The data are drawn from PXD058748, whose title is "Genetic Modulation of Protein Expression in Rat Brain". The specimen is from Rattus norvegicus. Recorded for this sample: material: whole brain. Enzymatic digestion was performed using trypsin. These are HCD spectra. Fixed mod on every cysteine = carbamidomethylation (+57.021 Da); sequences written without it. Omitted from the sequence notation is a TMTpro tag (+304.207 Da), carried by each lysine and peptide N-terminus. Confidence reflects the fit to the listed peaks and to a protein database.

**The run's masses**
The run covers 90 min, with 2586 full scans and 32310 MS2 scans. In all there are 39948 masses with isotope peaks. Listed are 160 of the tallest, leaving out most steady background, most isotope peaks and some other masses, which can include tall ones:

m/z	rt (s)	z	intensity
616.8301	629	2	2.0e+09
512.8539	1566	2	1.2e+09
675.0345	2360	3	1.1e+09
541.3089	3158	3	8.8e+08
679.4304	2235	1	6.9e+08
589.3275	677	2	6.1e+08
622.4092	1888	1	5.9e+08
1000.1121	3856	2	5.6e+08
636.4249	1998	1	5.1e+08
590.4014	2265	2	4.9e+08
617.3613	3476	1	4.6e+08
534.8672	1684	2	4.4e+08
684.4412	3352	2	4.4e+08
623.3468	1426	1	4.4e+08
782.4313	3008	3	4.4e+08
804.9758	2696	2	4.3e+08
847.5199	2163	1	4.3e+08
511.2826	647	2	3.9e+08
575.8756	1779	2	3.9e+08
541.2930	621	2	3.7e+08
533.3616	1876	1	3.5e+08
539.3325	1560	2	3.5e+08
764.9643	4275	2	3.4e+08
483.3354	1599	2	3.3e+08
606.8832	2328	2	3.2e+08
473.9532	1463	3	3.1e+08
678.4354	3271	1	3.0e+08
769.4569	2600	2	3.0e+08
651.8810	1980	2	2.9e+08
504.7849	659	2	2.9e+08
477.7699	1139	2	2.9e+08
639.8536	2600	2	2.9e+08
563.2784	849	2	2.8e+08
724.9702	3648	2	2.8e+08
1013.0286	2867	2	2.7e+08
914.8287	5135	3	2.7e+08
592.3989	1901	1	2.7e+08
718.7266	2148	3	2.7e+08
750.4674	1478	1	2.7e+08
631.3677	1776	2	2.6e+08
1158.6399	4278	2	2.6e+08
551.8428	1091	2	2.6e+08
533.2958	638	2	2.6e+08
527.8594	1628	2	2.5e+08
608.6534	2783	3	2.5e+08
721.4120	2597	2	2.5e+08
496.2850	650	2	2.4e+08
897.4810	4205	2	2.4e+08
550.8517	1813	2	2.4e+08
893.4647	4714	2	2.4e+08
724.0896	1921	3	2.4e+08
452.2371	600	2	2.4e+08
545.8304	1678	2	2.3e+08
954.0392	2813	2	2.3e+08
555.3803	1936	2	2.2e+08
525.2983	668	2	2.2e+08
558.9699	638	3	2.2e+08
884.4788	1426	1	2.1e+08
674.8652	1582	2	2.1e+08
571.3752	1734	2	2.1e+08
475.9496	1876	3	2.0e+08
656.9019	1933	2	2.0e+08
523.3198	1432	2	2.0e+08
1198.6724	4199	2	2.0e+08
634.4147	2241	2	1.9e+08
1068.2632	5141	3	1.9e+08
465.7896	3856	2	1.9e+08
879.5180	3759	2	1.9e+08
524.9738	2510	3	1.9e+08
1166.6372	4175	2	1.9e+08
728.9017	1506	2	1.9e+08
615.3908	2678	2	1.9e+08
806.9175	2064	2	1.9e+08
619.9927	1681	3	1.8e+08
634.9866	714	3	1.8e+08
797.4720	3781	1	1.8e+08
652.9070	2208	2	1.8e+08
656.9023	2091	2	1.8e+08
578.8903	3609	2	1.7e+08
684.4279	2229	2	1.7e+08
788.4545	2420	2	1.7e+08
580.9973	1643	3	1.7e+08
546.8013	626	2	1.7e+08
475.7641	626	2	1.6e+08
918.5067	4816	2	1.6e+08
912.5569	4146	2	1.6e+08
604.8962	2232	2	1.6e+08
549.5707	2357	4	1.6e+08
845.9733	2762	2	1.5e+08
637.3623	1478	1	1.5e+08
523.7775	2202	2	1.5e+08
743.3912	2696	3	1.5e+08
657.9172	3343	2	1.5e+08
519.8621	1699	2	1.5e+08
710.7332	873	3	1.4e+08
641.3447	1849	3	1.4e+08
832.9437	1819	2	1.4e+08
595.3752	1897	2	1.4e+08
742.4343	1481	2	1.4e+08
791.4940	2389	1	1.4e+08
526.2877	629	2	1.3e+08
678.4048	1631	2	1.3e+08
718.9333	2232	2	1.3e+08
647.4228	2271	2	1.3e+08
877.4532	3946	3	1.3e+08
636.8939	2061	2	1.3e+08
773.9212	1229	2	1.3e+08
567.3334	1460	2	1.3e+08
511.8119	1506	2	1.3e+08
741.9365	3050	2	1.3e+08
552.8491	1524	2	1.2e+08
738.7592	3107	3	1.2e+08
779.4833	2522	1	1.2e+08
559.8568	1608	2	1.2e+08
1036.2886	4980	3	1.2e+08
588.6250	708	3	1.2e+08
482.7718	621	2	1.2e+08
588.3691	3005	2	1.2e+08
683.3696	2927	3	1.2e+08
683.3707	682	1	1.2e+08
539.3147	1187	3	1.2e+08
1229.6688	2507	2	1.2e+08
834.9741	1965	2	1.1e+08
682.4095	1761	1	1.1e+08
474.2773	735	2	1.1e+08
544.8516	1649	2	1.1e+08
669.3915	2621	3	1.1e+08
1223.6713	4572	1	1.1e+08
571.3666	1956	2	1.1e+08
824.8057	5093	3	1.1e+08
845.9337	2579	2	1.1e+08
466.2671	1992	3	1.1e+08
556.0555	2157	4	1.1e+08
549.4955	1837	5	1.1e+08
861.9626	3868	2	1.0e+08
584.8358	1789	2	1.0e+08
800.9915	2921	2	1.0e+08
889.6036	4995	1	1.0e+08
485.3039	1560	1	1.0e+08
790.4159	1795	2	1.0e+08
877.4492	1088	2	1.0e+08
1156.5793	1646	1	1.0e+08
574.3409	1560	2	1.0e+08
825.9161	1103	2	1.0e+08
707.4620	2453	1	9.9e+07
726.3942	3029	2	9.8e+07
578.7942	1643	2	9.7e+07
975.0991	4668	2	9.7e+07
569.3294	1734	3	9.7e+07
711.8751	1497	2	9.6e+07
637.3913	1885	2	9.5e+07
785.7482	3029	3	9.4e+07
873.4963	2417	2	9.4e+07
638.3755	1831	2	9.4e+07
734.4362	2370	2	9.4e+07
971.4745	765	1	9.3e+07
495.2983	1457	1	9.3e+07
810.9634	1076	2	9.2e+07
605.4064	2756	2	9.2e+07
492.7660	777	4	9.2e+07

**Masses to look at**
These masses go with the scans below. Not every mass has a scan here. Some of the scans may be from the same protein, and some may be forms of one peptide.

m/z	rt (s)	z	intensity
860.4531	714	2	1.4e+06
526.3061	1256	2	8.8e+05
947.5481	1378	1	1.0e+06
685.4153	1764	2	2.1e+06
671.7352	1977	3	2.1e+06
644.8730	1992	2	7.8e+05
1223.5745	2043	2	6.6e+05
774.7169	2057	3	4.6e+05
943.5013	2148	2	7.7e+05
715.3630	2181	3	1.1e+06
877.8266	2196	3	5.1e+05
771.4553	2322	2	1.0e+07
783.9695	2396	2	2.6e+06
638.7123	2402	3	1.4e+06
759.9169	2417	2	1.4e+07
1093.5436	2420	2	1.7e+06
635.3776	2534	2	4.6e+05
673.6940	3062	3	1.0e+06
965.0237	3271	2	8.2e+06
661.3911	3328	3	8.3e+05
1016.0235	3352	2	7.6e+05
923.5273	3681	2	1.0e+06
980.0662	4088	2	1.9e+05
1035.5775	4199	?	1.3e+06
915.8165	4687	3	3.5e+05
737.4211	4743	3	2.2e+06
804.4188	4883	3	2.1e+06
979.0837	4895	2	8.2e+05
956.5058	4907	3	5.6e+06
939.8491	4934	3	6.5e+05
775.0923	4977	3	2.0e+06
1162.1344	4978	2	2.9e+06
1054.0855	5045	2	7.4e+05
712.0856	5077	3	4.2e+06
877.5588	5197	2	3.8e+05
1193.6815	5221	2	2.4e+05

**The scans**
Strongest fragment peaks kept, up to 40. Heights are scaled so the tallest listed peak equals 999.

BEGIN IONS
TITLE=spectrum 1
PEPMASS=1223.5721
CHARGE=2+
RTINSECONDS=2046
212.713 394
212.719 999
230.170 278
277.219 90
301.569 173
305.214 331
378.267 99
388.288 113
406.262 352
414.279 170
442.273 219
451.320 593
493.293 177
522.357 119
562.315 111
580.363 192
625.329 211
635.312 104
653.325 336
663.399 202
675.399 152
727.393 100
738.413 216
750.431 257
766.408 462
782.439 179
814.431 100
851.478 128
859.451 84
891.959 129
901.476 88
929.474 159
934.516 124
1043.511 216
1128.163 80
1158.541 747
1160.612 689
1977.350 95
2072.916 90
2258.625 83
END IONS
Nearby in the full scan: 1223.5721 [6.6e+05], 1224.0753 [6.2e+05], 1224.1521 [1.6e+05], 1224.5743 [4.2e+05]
Candidate peptides:
1. TSCLYNDPEM(+15.99)TSM(+15.99)EK (prob. 99%)
From: Protein prune homolog 2 (Prune2, Q5BJR4)
Matched peaks:
305.214	whole tag
378.267	a1
406.262	b1
451.320	y1
493.293	b2
580.363	y2
625.329	a3
635.312	b3-H2O
653.325	b3
663.399	y3-CH4SO
727.393	y3
738.413	a4
750.431	y4-CH4SO
766.408	b4
814.431	y4
851.478	y5-CH4SO
901.476	a5
929.474	b5
1043.511	b6
1158.541	b7

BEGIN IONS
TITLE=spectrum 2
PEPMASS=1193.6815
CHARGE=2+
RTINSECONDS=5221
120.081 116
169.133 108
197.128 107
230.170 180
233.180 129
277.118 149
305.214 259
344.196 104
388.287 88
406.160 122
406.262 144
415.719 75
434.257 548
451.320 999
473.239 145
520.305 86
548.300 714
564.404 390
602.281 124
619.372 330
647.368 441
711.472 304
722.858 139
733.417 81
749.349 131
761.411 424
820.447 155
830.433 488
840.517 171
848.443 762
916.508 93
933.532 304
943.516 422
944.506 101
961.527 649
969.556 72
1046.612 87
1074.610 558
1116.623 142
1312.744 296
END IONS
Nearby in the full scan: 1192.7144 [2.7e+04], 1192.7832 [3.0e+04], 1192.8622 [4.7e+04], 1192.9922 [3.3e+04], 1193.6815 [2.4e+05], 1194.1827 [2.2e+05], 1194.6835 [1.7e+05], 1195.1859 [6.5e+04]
Candidate peptides:
1. ENVNSLLPVFEEFLK (prob. 99%)
From: Stalled ribosome sensor GCN1 (Gcn1, F1LRI5)
Matched peaks:
120.081	imm. F
169.133	internal PV-CO
197.128	internal PV
277.118	internal FE
305.214	whole tag
344.196	internal PVF
406.160	internal FEE
406.262	a1
434.257	b1
451.320	y1
473.239	internal PVFE
520.305	a2
548.300	b2
564.404	y2
602.281	internal PVFEE
619.372	a3
647.368	b3
711.472	y3
733.417	a4
749.349	internal PVFEEF
761.411	b4
820.447	a5
830.433	b5-H2O
840.517	y4
848.443	b5
933.532	a6
943.516	b6-H2O
944.506	b6-NH3
961.527	b6
969.556	y5
1046.612	a7
1074.610	b7
1116.623	y6
1312.744	y8

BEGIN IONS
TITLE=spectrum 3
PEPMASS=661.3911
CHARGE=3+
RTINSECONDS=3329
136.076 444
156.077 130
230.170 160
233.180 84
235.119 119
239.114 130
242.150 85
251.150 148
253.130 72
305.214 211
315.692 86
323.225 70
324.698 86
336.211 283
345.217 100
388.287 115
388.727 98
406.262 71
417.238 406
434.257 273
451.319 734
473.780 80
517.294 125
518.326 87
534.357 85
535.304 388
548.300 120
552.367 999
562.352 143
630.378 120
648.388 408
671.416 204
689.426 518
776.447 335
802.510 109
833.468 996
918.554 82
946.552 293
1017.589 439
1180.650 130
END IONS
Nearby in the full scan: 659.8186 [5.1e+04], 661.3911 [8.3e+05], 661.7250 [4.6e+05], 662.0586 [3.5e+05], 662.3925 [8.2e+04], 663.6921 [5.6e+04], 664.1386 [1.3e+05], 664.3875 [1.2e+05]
Candidate peptides:
1. ETLQGLAYLHTK (prob. 99%)
From: Mitogen-activated protein kinase kinase kinase kinase (Map4k5, A0A8I6AJ75)
Matched peaks:
136.076	imm. Y
239.114	internal HT
242.150	internal LQ
251.150	internal LH
305.214	whole tag
336.211	y3-H2O++
345.217	y3++
406.262	a1
434.257	b1
451.319	y1
517.294	b2-H2O
534.357	y2-H2O
535.304	b2
552.367	y2
630.378	b3-H2O
648.388	b3
671.416	y3-H2O
689.426	y3
776.447	b4
802.510	y4
833.468	b5
918.554	a6
946.552	b6
1017.589	b7
1180.650	b8

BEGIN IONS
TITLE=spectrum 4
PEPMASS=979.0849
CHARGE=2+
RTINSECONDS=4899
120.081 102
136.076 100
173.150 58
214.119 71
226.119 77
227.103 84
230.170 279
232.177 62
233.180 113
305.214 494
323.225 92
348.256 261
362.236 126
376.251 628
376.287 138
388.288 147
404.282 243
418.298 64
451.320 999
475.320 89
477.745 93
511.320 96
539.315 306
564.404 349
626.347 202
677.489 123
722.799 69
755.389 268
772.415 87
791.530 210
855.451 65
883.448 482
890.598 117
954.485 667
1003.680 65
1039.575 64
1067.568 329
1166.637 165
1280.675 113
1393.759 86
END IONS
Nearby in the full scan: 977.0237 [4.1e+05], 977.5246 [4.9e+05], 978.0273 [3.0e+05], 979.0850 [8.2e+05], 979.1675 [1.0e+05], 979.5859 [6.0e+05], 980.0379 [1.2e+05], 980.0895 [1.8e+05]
Candidate peptides:
1. AYSEQAIVNLLK (prob. 99%)
From: Stalled ribosome sensor GCN1 (Gcn1, F1LRI5)
Matched peaks:
136.076	imm. Y
214.119	internal VN
305.214	whole tag
348.256	a1
376.251	b1
451.320	y1
511.320	a2
539.315	b2
564.404	y2
626.347	b3
677.489	y3
755.389	b4
791.530	y4
855.451	a5
883.448	b5
890.598	y5
954.485	b6
1003.680	y6
1039.575	a7
1067.568	b7
1166.637	b8
1280.675	b9
1393.759	b10

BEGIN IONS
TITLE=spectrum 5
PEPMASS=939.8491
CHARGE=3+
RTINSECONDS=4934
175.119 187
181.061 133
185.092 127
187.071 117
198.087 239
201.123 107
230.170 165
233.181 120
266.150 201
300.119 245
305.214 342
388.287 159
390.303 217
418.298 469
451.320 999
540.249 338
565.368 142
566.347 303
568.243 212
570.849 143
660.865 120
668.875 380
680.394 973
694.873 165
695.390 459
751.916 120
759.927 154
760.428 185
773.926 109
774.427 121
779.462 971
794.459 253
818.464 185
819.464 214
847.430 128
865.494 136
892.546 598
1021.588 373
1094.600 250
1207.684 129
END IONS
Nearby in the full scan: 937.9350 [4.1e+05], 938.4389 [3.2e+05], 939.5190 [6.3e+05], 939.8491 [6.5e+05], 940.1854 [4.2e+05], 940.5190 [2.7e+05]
Candidate peptides:
1. IFDVIETNM(+15.99)NLIGATAVEDK (prob. 99%)
From: Phospholipid-transporting ATPase (Atp11c, D3ZFC5)
Matched peaks:
305.214	whole tag
390.303	a1
418.298	b1
451.320	y1
565.368	b2
566.347	y2
680.394	b3
695.390	y3
779.462	b4
794.459	y4
865.494	y5
892.546	b5
1021.588	b6
1094.600	y8
1207.684	y9

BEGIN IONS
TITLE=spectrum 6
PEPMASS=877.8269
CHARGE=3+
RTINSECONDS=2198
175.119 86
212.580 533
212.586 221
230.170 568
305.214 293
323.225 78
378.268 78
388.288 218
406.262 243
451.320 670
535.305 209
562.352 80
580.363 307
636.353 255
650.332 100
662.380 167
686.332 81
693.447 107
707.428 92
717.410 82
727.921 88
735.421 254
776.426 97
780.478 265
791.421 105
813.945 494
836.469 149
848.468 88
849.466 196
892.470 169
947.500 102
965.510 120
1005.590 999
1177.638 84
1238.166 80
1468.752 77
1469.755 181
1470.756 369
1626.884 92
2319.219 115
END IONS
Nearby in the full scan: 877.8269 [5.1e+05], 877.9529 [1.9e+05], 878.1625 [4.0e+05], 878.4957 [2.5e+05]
Candidate peptides:
1. TETVTEGKGDPQSLEK (prob. 99%)
From: G protein-regulated inducer of neurite outgrowth 1 (Gprin1, A0A8I6AJM0)
Matched peaks:
305.214	whole tag
378.268	a1
406.262	b1
451.320	y1
535.305	b2
562.352	y2-H2O
580.363	y2
636.353	b3
662.380	internal GKGD
693.447	y3
707.428	a4
717.410	b4-H2O
727.921	b8++
735.421	b4
780.478	y4
813.945	b10++
836.469	b5
947.500	b6-H2O
965.510	b6
1005.590	y6
1177.638	y8
1626.884	b10

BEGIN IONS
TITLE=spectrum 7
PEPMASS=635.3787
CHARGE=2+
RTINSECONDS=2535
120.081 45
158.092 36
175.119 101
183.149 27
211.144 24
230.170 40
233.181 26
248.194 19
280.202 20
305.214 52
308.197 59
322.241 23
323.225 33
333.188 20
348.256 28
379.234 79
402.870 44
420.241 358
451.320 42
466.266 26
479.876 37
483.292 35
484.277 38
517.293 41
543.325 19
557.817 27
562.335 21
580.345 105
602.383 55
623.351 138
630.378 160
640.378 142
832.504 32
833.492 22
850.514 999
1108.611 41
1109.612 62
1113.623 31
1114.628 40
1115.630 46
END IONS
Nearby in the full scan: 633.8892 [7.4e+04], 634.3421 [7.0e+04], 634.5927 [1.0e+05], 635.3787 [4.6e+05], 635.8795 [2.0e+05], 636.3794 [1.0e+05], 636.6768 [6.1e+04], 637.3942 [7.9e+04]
Candidate peptides:
1. DPLPPIASR (prob. 99%)
From: Large ribosomal subunit protein mL37 (Mrpl37, Q6AXT0)
Matched peaks:
158.092	y1-NH3
175.119	y1
183.149	internal PL-CO
211.144	internal PL
305.214	whole tag
308.197	internal PLP
333.188	y3
379.234	internal PPIA
420.241	b1
466.266	internal PPIAS
517.293	b2
543.325	y5
602.383	a3
623.351	y6-NH3
630.378	b3
640.378	y6
832.504	y8-H2O
833.492	y8-NH3
850.514	y8

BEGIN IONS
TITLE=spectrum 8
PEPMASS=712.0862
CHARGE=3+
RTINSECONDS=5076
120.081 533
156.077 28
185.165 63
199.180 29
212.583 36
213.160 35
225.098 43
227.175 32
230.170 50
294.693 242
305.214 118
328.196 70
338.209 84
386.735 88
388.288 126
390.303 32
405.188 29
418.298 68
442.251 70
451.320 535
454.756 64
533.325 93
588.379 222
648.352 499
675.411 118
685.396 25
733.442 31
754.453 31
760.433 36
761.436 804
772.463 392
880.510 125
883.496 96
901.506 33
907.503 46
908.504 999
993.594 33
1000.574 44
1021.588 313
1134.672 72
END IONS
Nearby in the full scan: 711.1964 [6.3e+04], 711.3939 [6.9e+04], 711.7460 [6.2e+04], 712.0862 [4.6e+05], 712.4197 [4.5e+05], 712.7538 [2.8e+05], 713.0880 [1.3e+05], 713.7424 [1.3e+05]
Candidate peptides:
1. LDDLFILVEPSHK (prob. 99%)
From: Plexin-A2 (Plxna2, D3ZWP6)
Matched peaks:
120.081	imm. F
185.165	internal LV-CO
199.180	internal IL-CO
213.160	internal LV
225.098	internal SH
227.175	internal IL
294.693	y2++
305.214	whole tag
338.209	y3++
386.735	y4++
390.303	a1
418.298	b1
442.251	y5-H2O++
451.320	y1
533.325	b2
588.379	y2
648.352	b3
675.411	y3
733.442	a4
754.453	y4-H2O
761.436	b4
772.463	y4
880.510	a5
883.496	y5-H2O
901.506	y5
908.504	b5
993.594	a6
1000.574	y6
1021.588	b6
1134.672	b7

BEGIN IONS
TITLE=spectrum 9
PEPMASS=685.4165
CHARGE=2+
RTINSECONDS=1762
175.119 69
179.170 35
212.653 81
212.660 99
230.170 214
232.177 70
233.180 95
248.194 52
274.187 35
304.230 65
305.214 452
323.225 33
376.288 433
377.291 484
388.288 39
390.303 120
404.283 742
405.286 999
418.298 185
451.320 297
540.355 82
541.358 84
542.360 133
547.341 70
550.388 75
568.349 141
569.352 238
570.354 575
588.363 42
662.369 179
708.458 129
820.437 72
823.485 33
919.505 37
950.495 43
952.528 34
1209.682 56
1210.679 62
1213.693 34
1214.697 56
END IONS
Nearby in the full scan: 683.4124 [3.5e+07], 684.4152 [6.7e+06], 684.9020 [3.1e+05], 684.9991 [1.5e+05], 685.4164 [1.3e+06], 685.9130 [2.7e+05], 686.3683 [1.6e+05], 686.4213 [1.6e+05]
Candidate peptides:
1. IEDGTVK (prob. 90%)
From: 3-alpha-hydroxysteroid dehydrogenase (Akr1c9, P23457) (or a close relative)
Matched peaks:
305.214	whole tag
390.303	a1
418.298	b1
451.320	y1
547.341	b2
550.388	y2
662.369	b3
708.458	y4
820.437	b5
823.485	y5
919.505	b6
952.528	y6

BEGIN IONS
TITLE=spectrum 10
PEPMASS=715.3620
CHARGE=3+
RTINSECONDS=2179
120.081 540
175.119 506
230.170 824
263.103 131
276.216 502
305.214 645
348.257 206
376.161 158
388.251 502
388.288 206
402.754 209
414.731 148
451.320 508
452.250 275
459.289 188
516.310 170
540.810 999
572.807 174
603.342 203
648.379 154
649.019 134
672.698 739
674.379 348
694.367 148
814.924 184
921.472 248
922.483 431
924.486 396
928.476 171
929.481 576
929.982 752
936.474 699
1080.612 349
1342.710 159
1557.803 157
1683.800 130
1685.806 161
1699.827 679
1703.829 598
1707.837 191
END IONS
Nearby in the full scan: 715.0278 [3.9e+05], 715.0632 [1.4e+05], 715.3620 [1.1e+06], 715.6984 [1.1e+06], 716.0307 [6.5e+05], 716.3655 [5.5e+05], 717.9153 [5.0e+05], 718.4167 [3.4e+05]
Candidate peptides:
1. M(+15.99)AGSAFDFENM(+15.99)KR (prob. 90%)
From: Rab GDP dissociation inhibitor alpha (Gdi1, P50398)
Matched peaks:
120.081	imm. F
175.119	y1
305.214	whole tag
452.250	b1
459.289	b2-CH4SO
516.310	b3-CH4SO
540.810	y6-CH4SO++
572.807	y6++
603.342	b4-CH4SO
674.379	b5-CH4SO
936.474	b7-CH4SO
1080.612	y6-CH4SO
1342.710	y8-CH4SO
1557.803	y11-CH4SO

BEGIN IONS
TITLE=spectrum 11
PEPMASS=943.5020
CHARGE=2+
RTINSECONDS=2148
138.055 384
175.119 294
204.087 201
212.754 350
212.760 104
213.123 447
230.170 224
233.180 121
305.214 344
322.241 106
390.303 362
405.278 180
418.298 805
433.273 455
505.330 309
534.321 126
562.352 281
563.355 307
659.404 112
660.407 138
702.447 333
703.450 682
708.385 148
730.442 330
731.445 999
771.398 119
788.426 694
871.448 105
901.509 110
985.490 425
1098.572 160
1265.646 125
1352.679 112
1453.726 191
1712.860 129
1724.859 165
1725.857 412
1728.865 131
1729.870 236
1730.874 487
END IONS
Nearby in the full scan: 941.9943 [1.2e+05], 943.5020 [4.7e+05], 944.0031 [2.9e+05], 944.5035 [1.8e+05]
Candidate peptides:
1. QTSSYNIPASASISR (prob. 99%)
From: Plexin-A2 (Plxna2, D3ZWP6)
Matched peaks:
175.119	y1
305.214	whole tag
405.278	a1
433.273	b1
534.321	b2
708.385	b4
771.398	y8-NH3
788.426	y8
871.448	b5
901.509	y9
985.490	b6
1098.572	b7
1265.646	y12
1352.679	y13
1453.726	y14

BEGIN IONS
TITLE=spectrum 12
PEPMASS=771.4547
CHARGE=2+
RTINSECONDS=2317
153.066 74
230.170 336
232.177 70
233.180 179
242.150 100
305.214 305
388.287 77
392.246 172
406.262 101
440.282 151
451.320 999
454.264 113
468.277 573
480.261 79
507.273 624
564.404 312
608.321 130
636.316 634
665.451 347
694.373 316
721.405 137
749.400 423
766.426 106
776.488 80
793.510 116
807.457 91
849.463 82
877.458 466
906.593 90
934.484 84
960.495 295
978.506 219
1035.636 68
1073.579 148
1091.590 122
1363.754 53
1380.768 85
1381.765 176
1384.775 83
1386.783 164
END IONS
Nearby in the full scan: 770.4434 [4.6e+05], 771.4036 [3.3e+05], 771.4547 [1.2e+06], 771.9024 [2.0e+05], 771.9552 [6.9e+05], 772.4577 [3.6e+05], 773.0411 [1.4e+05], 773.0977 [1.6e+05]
Candidate peptides:
1. SDELQTIK (prob. 99%)
From: RALY RNA binding protein-like (Ralyl, D3ZW44)
Matched peaks:
242.150	internal LQ
305.214	whole tag
392.246	b1
451.320	y1
507.273	b2
564.404	y2
608.321	a3
636.316	b3
665.451	y3
721.405	a4
749.400	b4
776.488	y4-NH3
793.510	y4
849.463	a5
877.458	b5
906.593	y5
960.495	b6-H2O
978.506	b6
1035.636	y6
1073.579	b7-H2O
1091.590	b7

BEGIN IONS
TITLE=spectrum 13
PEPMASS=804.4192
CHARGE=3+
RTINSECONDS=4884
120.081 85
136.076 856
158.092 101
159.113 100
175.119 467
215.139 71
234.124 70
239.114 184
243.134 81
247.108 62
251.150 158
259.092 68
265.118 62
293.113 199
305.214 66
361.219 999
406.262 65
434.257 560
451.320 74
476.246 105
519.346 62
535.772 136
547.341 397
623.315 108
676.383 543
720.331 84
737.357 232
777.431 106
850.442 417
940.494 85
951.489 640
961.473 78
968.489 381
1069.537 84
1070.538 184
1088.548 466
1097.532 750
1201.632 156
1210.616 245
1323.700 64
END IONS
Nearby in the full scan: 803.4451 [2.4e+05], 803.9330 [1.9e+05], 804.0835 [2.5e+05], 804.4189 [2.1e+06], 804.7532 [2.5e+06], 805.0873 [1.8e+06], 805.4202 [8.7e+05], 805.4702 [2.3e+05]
Candidate peptides:
1. EIEEYELLHTLNFDSVR (prob. 99%)
From: Phospholipid-transporting ATPase (Atp11c, D3ZFC5)
Matched peaks:
120.081	imm. F
136.076	imm. Y
158.092	y1-NH3
175.119	y1
215.139	internal TL
239.114	internal HT
243.134	internal IE
251.150	internal LH
259.092	internal EE
265.118	internal EY-CO
293.113	internal EY
305.214	whole tag
361.219	y3
406.262	a1
434.257	b1
476.246	y4
519.346	a2
535.772	y9-H2O++
547.341	b2
623.315	y5
676.383	b3
720.331	y6-NH3
737.357	y6
850.442	y7
940.494	a5
951.489	y8
968.489	b5
1069.537	b15++
1070.538	y9-H2O
1088.548	y9
1097.532	b6
1201.632	y10
1210.616	b7
1323.700	b8

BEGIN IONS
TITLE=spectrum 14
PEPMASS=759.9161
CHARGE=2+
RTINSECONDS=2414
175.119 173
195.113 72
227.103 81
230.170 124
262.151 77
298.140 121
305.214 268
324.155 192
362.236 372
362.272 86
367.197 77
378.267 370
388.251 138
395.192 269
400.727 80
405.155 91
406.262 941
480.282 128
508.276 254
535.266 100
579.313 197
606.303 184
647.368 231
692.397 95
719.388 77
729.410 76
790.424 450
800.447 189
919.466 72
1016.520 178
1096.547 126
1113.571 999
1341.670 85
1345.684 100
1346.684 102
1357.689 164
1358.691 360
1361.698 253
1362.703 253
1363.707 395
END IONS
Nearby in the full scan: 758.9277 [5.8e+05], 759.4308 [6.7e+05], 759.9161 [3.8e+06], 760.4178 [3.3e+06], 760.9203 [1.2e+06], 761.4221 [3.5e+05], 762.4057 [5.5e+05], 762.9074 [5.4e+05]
Candidate peptides:
1. TPPEAIALCSR (prob. 99%)
From: Glycogen synthase kinase-3 beta (Gsk3b, P18266)
Matched peaks:
175.119	y1
195.113	internal PP
227.103	internal PE
262.151	y2
298.140	internal PEA
305.214	whole tag
324.155	internal PPE
378.267	a1
395.192	internal PPEA
405.155	y3-NH3
406.262	b1
508.276	internal PPEAI
535.266	y4
579.313	internal PPEAIA
606.303	y5
719.388	y6
729.410	b4
790.424	y7
800.447	b5
919.466	y8
1016.520	y9
1096.547	y10-NH3
1113.571	y10

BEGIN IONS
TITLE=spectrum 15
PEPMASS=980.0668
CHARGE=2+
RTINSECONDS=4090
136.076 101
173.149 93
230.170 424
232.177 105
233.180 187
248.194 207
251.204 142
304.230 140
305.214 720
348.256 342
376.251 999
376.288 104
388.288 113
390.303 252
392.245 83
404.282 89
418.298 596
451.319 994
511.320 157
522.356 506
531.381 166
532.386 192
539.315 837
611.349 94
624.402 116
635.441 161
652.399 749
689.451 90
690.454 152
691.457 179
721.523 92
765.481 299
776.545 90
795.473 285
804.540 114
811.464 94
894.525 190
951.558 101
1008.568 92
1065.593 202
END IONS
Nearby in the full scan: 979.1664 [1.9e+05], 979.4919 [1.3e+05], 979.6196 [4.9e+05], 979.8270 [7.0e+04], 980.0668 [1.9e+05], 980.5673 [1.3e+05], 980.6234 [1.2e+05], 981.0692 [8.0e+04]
Candidate peptides:
1. AYLLENGVCIAK (prob. 99%)
From: Regulating synaptic membrane exocytosis protein 4 (Rims4, Q8CIX1)
Matched peaks:
136.076	imm. Y
305.214	whole tag
348.256	a1
376.251	b1
451.319	y1
511.320	a2
522.356	y2
539.315	b2
624.402	a3
635.441	y3
652.399	b3
765.481	b4
795.473	y4
894.525	b5
951.558	y6
1008.568	b6
1065.593	b7

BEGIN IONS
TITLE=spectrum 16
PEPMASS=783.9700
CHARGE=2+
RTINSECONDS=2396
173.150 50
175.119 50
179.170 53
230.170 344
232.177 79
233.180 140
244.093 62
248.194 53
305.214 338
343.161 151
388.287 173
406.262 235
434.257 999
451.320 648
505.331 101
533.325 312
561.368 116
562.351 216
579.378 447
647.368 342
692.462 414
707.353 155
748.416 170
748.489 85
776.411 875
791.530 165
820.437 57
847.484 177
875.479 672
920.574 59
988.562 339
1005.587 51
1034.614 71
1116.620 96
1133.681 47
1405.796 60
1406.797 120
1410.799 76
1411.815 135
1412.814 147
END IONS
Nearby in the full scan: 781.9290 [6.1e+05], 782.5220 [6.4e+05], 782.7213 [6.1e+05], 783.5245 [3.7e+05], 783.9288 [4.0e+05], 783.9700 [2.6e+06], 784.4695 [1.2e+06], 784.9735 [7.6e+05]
Candidate peptides:
1. EVNEVIQK (prob. 99%)
From: Bridge-like lipid transfer protein family member 1 (Bltp1, F1LVK0)
Matched peaks:
244.093	internal NE
305.214	whole tag
343.161	internal VNE
406.262	a1
434.257	b1
451.320	y1
505.331	a2
533.325	b2
561.368	y2-H2O
562.351	y2-NH3
579.378	y2
647.368	b3
692.462	y3
748.416	a4
776.411	b4
791.530	y4
847.484	a5
875.479	b5
920.574	y5
988.562	b6
1034.614	y6
1116.620	b7
1133.681	y7

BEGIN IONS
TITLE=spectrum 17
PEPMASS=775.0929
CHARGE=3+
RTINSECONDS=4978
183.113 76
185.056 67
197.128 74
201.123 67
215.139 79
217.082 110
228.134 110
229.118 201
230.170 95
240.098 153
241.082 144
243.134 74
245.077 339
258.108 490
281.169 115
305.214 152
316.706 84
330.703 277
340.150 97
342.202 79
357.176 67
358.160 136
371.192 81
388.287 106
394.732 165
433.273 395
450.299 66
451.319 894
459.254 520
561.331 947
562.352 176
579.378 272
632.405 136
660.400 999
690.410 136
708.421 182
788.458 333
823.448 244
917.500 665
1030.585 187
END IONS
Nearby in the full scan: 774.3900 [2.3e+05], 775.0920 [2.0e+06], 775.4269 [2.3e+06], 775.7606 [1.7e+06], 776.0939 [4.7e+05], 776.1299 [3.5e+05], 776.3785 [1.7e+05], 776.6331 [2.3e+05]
Candidate peptides:
1. QQVQELLDELDEQK (prob. 99%)
From: Epidermal growth factor receptor pathway substrate 15 (Eps15, A0A8I5YC99)
Matched peaks:
201.123	internal LD-CO
215.139	internal EL-CO
217.082	internal DE-CO
228.134	internal QV
229.118	internal LD
240.098	internal QE-H2O
243.134	internal EL
245.077	internal DE
258.108	internal QE
305.214	whole tag
340.150	internal LDE-H2O
342.202	internal LLD
357.176	internal VQE
358.160	internal LDE
371.192	internal QEL
433.273	b1
451.319	y1
561.331	b2
562.352	y2-NH3
579.378	y2
632.405	a3
660.400	b3
690.410	y3-H2O
708.421	y3
788.458	b4
823.448	y4
917.500	b5
1030.585	b6

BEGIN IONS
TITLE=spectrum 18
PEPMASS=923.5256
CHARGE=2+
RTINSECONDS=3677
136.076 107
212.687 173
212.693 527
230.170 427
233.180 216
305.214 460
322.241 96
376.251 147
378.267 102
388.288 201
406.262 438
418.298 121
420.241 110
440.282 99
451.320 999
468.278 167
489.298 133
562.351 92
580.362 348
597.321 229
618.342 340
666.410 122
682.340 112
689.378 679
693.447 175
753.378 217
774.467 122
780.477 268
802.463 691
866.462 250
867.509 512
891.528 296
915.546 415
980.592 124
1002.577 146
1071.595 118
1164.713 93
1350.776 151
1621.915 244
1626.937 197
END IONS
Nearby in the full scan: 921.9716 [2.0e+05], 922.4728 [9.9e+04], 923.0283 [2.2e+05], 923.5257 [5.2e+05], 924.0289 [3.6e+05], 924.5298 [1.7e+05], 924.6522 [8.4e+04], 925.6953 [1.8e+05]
Candidate peptides:
1. TM(+15.99)EALLSSIEK (prob. 99%)
From: Phosphoribosyl transferase domain containing 1 (Prtfdc1, A0ABK0LLE0)
Matched peaks:
305.214	whole tag
378.267	a1
406.262	b1
451.320	y1
489.298	b2-CH4SO
562.351	y2-H2O
580.362	y2
618.342	b3-CH4SO
682.340	b3
689.378	b4-CH4SO
693.447	y3
753.378	b4
780.477	y4
802.463	b5-CH4SO
866.462	b5
867.509	y5
891.528	precursor-CH4SO++
915.546	b6-CH4SO
980.592	y6
1002.577	b7-CH4SO
1164.713	y8

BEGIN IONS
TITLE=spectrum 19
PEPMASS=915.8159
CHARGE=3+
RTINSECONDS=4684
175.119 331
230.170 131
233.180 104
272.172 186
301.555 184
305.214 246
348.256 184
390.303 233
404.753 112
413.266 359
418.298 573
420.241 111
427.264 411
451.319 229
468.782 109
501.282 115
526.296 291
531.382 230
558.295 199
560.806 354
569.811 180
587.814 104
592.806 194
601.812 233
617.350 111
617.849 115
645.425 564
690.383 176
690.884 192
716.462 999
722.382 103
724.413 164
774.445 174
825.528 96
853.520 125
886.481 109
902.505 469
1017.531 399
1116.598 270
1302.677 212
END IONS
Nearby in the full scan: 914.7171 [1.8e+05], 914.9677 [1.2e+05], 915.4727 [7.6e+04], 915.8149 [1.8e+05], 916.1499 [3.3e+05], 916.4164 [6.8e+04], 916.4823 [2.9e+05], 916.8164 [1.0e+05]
Candidate peptides:
1. ILNAHM(+15.99)DSLQWVDQSSALLQR (prob. 99%)
From: Nuclear pore glycoprotein p62 (Nup62, P17955)
Matched peaks:
175.119	y1
305.214	whole tag
390.303	a1
418.298	b1
427.264	b5++
531.382	b2
558.295	b7++
592.806	b8-H2O++
601.812	b8++
645.425	b3
716.462	b4
722.382	b10++
774.445	y7
825.528	a5
853.520	b5
902.505	y8
1017.531	y9
1116.598	y10
1302.677	y11

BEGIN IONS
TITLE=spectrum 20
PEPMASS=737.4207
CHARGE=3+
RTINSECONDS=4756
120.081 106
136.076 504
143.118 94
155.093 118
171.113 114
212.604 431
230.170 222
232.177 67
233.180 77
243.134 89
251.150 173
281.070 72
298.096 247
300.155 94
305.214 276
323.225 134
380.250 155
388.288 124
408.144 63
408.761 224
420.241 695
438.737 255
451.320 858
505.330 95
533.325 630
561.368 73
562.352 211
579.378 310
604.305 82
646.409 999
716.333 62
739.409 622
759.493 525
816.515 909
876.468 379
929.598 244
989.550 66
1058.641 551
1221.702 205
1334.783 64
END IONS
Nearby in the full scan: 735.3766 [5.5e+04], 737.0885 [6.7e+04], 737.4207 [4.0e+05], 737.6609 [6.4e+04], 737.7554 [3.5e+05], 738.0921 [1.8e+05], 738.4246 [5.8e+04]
Candidate peptides:
1. DIILGLEYLHCQK (prob. 99%)
From: Calcium/calmodulin-dependent protein kinase kinase 1 (Camkk1, P97756)
Matched peaks:
136.076	imm. Y
143.118	internal LG-CO
171.113	internal LG
243.134	internal LE
251.150	internal LH
298.096	internal HC
300.155	internal GLE
305.214	whole tag
420.241	b1
438.737	y4++
451.320	y1
505.330	a2
533.325	b2
561.368	y2-H2O
562.352	y2-NH3
579.378	y2
646.409	b3
739.409	y3
759.493	b4
816.515	b5
876.468	y4
929.598	b6
989.550	y5
1058.641	b7
1221.702	b8
1334.783	b9

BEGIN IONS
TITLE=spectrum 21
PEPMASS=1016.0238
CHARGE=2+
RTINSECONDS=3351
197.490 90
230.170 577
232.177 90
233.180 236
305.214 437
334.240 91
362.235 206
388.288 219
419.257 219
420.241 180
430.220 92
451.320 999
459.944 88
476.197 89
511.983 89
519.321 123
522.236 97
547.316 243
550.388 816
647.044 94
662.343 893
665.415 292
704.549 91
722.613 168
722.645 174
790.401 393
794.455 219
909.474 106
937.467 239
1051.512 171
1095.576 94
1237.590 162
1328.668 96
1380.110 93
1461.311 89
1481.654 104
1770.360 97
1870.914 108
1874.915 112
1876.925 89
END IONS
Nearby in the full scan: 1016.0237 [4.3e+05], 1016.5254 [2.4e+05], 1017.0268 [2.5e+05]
Candidate peptides:
1. GGQDQFNWEDVK (prob. 99%)
From: Multiple myeloma tumor-associated protein 2 homolog (Mmtag2, Q5M9I6)
Matched peaks:
305.214	whole tag
334.240	a1
362.235	b1
419.257	b2
451.320	y1
519.321	a3
547.316	b3
550.388	y2
662.343	b4
665.415	y3
790.401	b5
794.455	y4
909.474	a6
937.467	b6
1051.512	b7
1237.590	b8
1481.654	b10

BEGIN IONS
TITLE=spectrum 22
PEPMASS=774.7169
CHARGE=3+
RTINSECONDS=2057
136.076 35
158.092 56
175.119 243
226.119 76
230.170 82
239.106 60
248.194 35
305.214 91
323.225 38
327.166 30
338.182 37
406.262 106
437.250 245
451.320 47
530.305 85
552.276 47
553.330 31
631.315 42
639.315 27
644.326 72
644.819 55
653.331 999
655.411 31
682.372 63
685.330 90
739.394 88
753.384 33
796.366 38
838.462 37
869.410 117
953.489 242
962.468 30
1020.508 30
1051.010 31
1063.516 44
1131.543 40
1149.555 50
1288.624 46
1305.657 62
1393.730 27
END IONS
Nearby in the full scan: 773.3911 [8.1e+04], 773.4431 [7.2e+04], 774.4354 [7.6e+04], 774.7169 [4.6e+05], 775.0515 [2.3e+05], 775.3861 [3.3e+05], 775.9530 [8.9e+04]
Candidate peptides:
1. TFEGVDPQTTSM(+15.99)RDVYR (prob. 99%)
From: Rab GDP dissociation inhibitor alpha (Gdi1, P50398)
Matched peaks:
136.076	imm. Y
158.092	y1-NH3
175.119	y1
305.214	whole tag
327.166	internal PQT
338.182	y2
406.262	b1
437.250	y3
552.276	y4
553.330	b2
653.331	y11-CH4SO++
682.372	b3
685.330	y11++
739.394	b4
753.384	precursor-CH4SO+++
838.462	b5
953.489	b6
1305.657	y11-CH4SO

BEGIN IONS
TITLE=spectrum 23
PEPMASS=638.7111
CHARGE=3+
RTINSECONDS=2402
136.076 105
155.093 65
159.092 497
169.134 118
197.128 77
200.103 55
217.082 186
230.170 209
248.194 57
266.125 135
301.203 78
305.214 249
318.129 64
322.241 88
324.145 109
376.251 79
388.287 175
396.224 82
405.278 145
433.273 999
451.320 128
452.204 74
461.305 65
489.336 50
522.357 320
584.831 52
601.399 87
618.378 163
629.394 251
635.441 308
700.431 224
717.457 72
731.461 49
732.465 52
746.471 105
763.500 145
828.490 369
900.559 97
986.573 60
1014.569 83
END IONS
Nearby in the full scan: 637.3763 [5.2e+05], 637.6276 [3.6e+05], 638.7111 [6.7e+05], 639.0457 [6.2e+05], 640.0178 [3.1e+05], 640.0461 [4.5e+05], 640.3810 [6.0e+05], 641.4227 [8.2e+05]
Candidate peptides:
1. QPVAQWHQLKA (prob. 99%)
From: Synaptotagmin-7 (Syt7, Q62747)
Matched peaks:
159.092	imm. W
169.134	internal PV-CO
197.128	internal PV
200.103	internal AQ
266.125	internal HQ
305.214	whole tag
324.145	internal WH
396.224	internal PVAQ
405.278	a1
433.273	b1
452.204	internal QWH
522.357	y2
601.399	a3
629.394	b3
635.441	y3
700.431	b4
746.471	y4-NH3
763.500	y4
828.490	b5
900.559	y5
986.573	a6
1014.569	b6

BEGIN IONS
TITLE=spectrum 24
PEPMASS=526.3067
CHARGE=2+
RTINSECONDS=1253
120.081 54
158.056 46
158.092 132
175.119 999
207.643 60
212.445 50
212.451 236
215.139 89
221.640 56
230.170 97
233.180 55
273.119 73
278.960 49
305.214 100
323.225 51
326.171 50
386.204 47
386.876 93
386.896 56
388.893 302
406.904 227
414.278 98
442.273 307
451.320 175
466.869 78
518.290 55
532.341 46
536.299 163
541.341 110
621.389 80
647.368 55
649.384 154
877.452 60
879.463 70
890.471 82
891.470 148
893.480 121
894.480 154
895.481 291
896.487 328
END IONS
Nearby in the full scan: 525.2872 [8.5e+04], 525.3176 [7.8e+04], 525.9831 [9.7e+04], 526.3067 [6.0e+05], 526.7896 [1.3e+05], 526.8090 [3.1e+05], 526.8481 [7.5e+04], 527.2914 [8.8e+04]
Candidate peptides:
1. GSSILDR (prob. 55%)
2. GSSLLDR (prob. 30%)
From: COP9 signalosome complex subunit 4 (Cops4, Q68FS2)
Matched peaks for the leading candidate:
158.092	y1-NH3
175.119	y1
273.119	y2-NH3
305.214	whole tag
386.204	y3-NH3
518.290	b3-H2O
536.299	b3
621.389	a4
649.384	b4

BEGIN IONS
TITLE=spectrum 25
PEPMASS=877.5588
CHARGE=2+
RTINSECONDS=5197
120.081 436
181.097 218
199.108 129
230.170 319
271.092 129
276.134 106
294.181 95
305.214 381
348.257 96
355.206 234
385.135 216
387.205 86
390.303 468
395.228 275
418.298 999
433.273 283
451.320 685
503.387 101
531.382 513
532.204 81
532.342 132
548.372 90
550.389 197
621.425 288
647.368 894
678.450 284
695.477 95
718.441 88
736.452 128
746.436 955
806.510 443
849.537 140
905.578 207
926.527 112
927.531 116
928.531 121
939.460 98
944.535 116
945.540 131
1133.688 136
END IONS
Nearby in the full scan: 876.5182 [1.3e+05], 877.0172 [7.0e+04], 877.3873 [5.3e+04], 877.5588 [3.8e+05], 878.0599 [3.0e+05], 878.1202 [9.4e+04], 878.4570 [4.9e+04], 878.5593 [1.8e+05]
Candidate peptides:
1. LIFQVLDAVK (prob. 99%)
From: Calcium/calmodulin-dependent protein kinase type 1 (Camk1, Q63450)
Matched peaks:
120.081	imm. F
276.134	internal FQ
305.214	whole tag
390.303	a1
418.298	b1
451.320	y1
503.387	a2
531.382	b2
550.389	y2
621.425	y3
678.450	b3
718.441	y4-H2O
736.452	y4
806.510	b4
849.537	y5
905.578	b5
1133.688	b7

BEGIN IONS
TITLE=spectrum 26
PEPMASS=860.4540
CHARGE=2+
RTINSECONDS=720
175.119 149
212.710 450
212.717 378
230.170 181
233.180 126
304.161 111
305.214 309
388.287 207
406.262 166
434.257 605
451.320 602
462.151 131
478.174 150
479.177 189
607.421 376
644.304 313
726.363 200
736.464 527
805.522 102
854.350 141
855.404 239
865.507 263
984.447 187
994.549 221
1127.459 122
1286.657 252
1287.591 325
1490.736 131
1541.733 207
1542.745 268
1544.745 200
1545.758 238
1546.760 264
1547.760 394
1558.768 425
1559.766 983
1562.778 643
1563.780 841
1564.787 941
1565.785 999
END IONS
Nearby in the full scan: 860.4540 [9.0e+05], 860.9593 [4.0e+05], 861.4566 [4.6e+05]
Candidate peptides:
1. EYEEEERK (prob. 99%)
From: Hsp90 co-chaperone Cdc37 (Cdc37, Q63692)
Matched peaks:
305.214	whole tag
406.262	a1
434.257	b1
451.320	y1
607.421	y2
726.363	b3
736.464	y3
855.404	b4
865.507	y4
984.447	b5
994.549	y5
1286.657	y7

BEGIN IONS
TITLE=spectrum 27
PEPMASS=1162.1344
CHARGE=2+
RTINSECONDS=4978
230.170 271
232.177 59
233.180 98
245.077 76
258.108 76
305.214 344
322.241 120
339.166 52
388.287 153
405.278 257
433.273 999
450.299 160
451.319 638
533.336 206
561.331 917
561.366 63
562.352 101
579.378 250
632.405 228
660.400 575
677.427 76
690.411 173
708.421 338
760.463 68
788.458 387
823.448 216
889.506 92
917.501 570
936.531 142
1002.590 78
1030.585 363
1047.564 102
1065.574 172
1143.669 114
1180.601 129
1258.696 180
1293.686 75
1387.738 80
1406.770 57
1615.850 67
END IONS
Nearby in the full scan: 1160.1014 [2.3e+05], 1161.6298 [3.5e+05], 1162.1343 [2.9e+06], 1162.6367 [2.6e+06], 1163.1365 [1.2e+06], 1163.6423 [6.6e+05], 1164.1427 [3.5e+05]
The same neutral mass as scan 17, in a different charge state and at about the same time. Shared peaks include scan 17's b3, b4, b5, b6, y1, y2, y3 and y4.
Candidate peptides:
1. QQVQELLDELDEQK (prob. 99%)
From: Epidermal growth factor receptor pathway substrate 15 (Eps15, A0A8I5YC99)
Matched peaks:
245.077	internal DE
258.108	internal QE
305.214	whole tag
405.278	a1
433.273	b1
451.319	y1
533.336	a2
561.331	b2
561.366	y2-H2O
562.352	y2-NH3
579.378	y2
632.405	a3
660.400	b3
690.411	y3-H2O
708.421	y3
760.463	a4
788.458	b4
823.448	y4
889.506	a5
917.501	b5
936.531	y5
1002.590	a6
1030.585	b6
1047.564	y6-H2O
1065.574	y6
1143.669	b7
1180.601	y7
1258.696	b8
1293.686	y8
1387.738	b9
1406.770	y9
1615.850	b11

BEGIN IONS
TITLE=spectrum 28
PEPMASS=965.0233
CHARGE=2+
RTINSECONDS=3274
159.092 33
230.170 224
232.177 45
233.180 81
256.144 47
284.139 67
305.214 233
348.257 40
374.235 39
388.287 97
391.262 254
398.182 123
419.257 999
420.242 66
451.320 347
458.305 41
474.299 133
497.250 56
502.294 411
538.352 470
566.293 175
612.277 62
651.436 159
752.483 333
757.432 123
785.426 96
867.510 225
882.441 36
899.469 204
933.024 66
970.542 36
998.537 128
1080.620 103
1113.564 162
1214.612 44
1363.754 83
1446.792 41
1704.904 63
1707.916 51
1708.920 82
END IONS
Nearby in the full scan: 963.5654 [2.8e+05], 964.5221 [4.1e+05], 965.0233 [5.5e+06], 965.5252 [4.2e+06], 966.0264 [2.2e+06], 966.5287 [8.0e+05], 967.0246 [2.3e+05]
Candidate peptides:
1. NM(+15.99)PWNVDTLSK (prob. 99%)
From: Hsp90 co-chaperone Cdc37 (Cdc37, Q63692)
Matched peaks:
159.092	imm. W
256.144	internal PW-CO
284.139	internal PW
305.214	whole tag
391.262	a1
398.182	internal PWN
419.257	b1
451.320	y1
497.250	internal PWNV
502.294	b2-CH4SO
538.352	y2
566.293	b2
612.277	internal PWNVD
651.436	y3
752.483	y4
785.426	b4-CH4SO
867.510	y5
899.469	b5-CH4SO
933.024	precursor-CH4SO++
998.537	b6-CH4SO
1080.620	y7
1113.564	b7-CH4SO
1214.612	b8-CH4SO
1363.754	y9
1446.792	y10-CH4SO

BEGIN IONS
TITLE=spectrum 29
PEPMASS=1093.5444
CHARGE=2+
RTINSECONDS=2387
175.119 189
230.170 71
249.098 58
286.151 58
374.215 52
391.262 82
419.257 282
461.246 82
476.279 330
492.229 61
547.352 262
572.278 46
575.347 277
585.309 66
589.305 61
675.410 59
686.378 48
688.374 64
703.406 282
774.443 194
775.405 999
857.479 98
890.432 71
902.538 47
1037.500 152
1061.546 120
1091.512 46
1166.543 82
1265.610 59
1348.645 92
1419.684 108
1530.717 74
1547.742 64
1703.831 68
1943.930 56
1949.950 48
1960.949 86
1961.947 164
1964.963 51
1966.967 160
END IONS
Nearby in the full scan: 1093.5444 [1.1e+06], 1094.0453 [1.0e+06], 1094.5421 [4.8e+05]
Candidate peptides:
1. NGVQAM(+15.99)VEFDSVQSAQR (prob. 99%)
From: Heterogeneous nuclear ribonucleoprotein L (Hnrnpl, F1LQ48)
Matched peaks:
175.119	y1
286.151	y2-NH3
374.215	y3
391.262	a1
419.257	b1
461.246	y4
476.279	b2
547.352	a3
572.278	y5-NH3
575.347	b3
589.305	y5
675.410	a4
686.378	b4-NH3
688.374	y6
703.406	b4
774.443	b5
775.405	y7
857.479	b6-CH4SO
890.432	y8
1037.500	y9
1061.546	precursor-CH4SO++
1166.543	y10
1265.610	y11
1348.645	y12-CH4SO
1419.684	y13-CH4SO
1547.742	y14-CH4SO
1703.831	y16-CH4SO

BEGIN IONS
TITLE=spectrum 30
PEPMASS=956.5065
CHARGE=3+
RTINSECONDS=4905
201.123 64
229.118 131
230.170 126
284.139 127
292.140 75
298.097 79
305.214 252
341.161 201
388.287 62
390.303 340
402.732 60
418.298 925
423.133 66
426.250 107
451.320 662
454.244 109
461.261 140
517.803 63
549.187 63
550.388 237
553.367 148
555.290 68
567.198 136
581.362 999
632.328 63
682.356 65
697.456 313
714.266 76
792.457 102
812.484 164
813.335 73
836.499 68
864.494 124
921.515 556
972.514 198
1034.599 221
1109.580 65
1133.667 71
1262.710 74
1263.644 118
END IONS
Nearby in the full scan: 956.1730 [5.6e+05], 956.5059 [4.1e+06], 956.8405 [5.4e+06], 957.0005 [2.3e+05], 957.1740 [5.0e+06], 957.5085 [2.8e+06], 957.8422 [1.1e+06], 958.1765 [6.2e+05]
Candidate peptides:
1. LYPWGIVEVENPGHCDFVK (prob. 99%)
From: Septin-4 (Septin4, A0A096MJN4)
Matched peaks:
201.123	internal VE-CO
229.118	internal VE
284.139	internal PW
292.140	internal PGH
298.097	internal HC
305.214	whole tag
341.161	internal PWG
390.303	a1
418.298	b1
423.133	internal CDF
451.320	y1
454.244	internal PWGI
550.388	y2
553.367	a2
555.290	y6++
567.198	internal PGHCD
581.362	b2
632.328	y8++
682.356	internal PWGIVE
697.456	y3
714.266	internal PGHCDF
812.484	y4
836.499	a4
864.494	b4
921.515	b5
972.514	y5
1034.599	b6
1109.580	y6
1133.667	b7
1262.710	b8
1263.644	y8

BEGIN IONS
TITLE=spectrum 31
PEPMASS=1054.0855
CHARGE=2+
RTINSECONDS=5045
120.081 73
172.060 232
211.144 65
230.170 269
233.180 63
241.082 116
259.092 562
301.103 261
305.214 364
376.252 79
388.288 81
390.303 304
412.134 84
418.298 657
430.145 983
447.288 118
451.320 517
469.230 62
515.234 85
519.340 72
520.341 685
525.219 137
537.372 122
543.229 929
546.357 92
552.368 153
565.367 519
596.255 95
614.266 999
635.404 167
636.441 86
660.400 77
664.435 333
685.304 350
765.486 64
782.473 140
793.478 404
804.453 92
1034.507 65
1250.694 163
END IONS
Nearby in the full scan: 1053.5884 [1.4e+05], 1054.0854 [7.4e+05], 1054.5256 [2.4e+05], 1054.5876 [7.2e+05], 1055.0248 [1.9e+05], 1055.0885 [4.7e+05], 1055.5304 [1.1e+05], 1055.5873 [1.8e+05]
Candidate peptides:
1. LFVEPLEEFM(+15.99)TK (prob. 99%)
From: Conserved oligomeric Golgi complex subunit 3 (Cog3, A0ABK0LEZ8)
Matched peaks:
120.081	imm. F
305.214	whole tag
390.303	a1
418.298	b1
451.320	y1
469.230	internal EPLE
537.372	a2
552.368	y2
565.367	b2
635.404	y3-CH4SO
636.441	a3
664.435	b3
765.486	a4
782.473	y4-CH4SO
793.478	b4
1250.694	y8-CH4SO

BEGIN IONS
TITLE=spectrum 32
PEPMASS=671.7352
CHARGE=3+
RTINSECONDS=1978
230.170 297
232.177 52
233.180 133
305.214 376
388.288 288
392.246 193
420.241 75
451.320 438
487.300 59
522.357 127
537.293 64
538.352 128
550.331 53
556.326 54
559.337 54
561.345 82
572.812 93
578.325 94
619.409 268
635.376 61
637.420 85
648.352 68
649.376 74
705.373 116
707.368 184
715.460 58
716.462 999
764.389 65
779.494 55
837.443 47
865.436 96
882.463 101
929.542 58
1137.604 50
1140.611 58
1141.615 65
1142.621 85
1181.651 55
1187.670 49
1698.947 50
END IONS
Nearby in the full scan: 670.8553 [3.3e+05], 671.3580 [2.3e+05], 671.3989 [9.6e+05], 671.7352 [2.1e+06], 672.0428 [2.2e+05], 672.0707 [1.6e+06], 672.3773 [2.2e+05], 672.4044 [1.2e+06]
Candidate peptides:
1. SWEGTKPPAK (prob. 99%)
From: Breast cancer anti-estrogen resistance protein 1 (Bcar1, Q63767)
Matched peaks:
305.214	whole tag
392.246	b1
451.320	y1
522.357	y2
550.331	a2
578.325	b2
619.409	y3
649.376	b6++
707.368	b3
716.462	y4
764.389	b4
837.443	a5
865.436	b5

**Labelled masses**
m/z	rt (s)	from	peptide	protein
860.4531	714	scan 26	EYEEEERK	Cdc37
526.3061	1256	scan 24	GSSILDR (I or L uncertain)	Cops4
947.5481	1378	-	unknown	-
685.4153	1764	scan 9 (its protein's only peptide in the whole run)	IEDGTVK	Akr1c9 (or a close relative) (rests on one peptide)
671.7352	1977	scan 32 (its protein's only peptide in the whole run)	SWEGTKPPAK	Bcar1 (rests on one peptide)
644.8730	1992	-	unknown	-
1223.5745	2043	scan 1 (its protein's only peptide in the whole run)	TSCLYNDPEM(+15.99)TSM(+15.99)EK	Prune2 (rests on one peptide)
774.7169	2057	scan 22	TFEGVDPQTTSM(+15.99)RDVYR	Gdi1
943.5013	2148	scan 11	QTSSYNIPASASISR	Plxna2
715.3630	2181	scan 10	M(+15.99)AGSAFDFENM(+15.99)KR	Gdi1
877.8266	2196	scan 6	TETVTEGKGDPQSLEK	Gprin1
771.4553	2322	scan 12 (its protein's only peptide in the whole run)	SDELQTIK	Ralyl (rests on one peptide)
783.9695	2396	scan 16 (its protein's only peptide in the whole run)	EVNEVIQK	Bltp1 (rests on one peptide)
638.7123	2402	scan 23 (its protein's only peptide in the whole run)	QPVAQWHQLKA	Syt7 (rests on one peptide)
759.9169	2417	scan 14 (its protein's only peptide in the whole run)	TPPEAIALCSR	Gsk3b (rests on one peptide)
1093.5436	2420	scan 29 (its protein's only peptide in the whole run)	NGVQAM(+15.99)VEFDSVQSAQR	Hnrnpl (rests on one peptide)
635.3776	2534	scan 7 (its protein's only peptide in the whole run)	DPLPPIASR	Mrpl37 (rests on one peptide)
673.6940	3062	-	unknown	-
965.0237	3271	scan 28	NM(+15.99)PWNVDTLSK	Cdc37
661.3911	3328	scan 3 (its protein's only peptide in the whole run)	ETLQGLAYLHTK	Map4k5 (rests on one peptide)
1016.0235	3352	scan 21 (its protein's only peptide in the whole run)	GGQDQFNWEDVK	Mmtag2 (rests on one peptide)
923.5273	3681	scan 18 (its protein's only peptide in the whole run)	TM(+15.99)EALLSSIEK	Prtfdc1 (rests on one peptide)
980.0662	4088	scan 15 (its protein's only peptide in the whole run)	AYLLENGVCIAK	Rims4 (rests on one peptide)
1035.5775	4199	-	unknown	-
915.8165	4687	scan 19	ILNAHM(+15.99)DSLQWVDQSSALLQR	Nup62
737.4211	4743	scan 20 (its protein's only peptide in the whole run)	DIILGLEYLHCQK	Camkk1 (rests on one peptide)
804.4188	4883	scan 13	EIEEYELLHTLNFDSVR	Atp11c
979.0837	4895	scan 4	AYSEQAIVNLLK	Gcn1
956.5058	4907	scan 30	LYPWGIVEVENPGHCDFVK	Septin4
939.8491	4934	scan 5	IFDVIETNM(+15.99)NLIGATAVEDK	Atp11c
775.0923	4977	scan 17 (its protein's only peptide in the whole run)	QQVQELLDELDEQK	Eps15 (rests on one peptide)
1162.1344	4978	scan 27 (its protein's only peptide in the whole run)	QQVQELLDELDEQK	Eps15 (rests on one peptide)
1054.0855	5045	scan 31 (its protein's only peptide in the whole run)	LFVEPLEEFM(+15.99)TK	Cog3 (rests on one peptide)
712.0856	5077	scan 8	LDDLFILVEPSHK	Plxna2
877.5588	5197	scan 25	LIFQVLDAVK	Camk1
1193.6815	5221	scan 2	ENVNSLLPVFEEFLK	Gcn1

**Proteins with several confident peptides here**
- Scans 2 and 4: 2 peptides of Stalled ribosome sensor GCN1 (Gcn1, F1LRI5). These scans cover residues 1290-1304 and 2610-2621 of its 2671 residues.
- Scans 5 and 13: 2 peptides of Phospholipid-transporting ATPase (Atp11c, D3ZFC5). These scans cover residues 528-544 and 632-651 of its 1151 residues.
- Scans 8 and 11: 2 peptides of Plexin-A2 (Plxna2, D3ZWP6). These scans cover residues 142-154 and 1601-1615 of its 1894 residues.
- Scans 10 and 22: 2 peptides of Rab GDP dissociation inhibitor alpha (Gdi1, P50398). These scans cover residues 157-173 and 424-436 of its 447 residues.
- Scans 26 and 28: 2 peptides of Hsp90 co-chaperone Cdc37 (Cdc37, Q63692). These scans cover residues 112-122 and 278-285 of its 379 residues.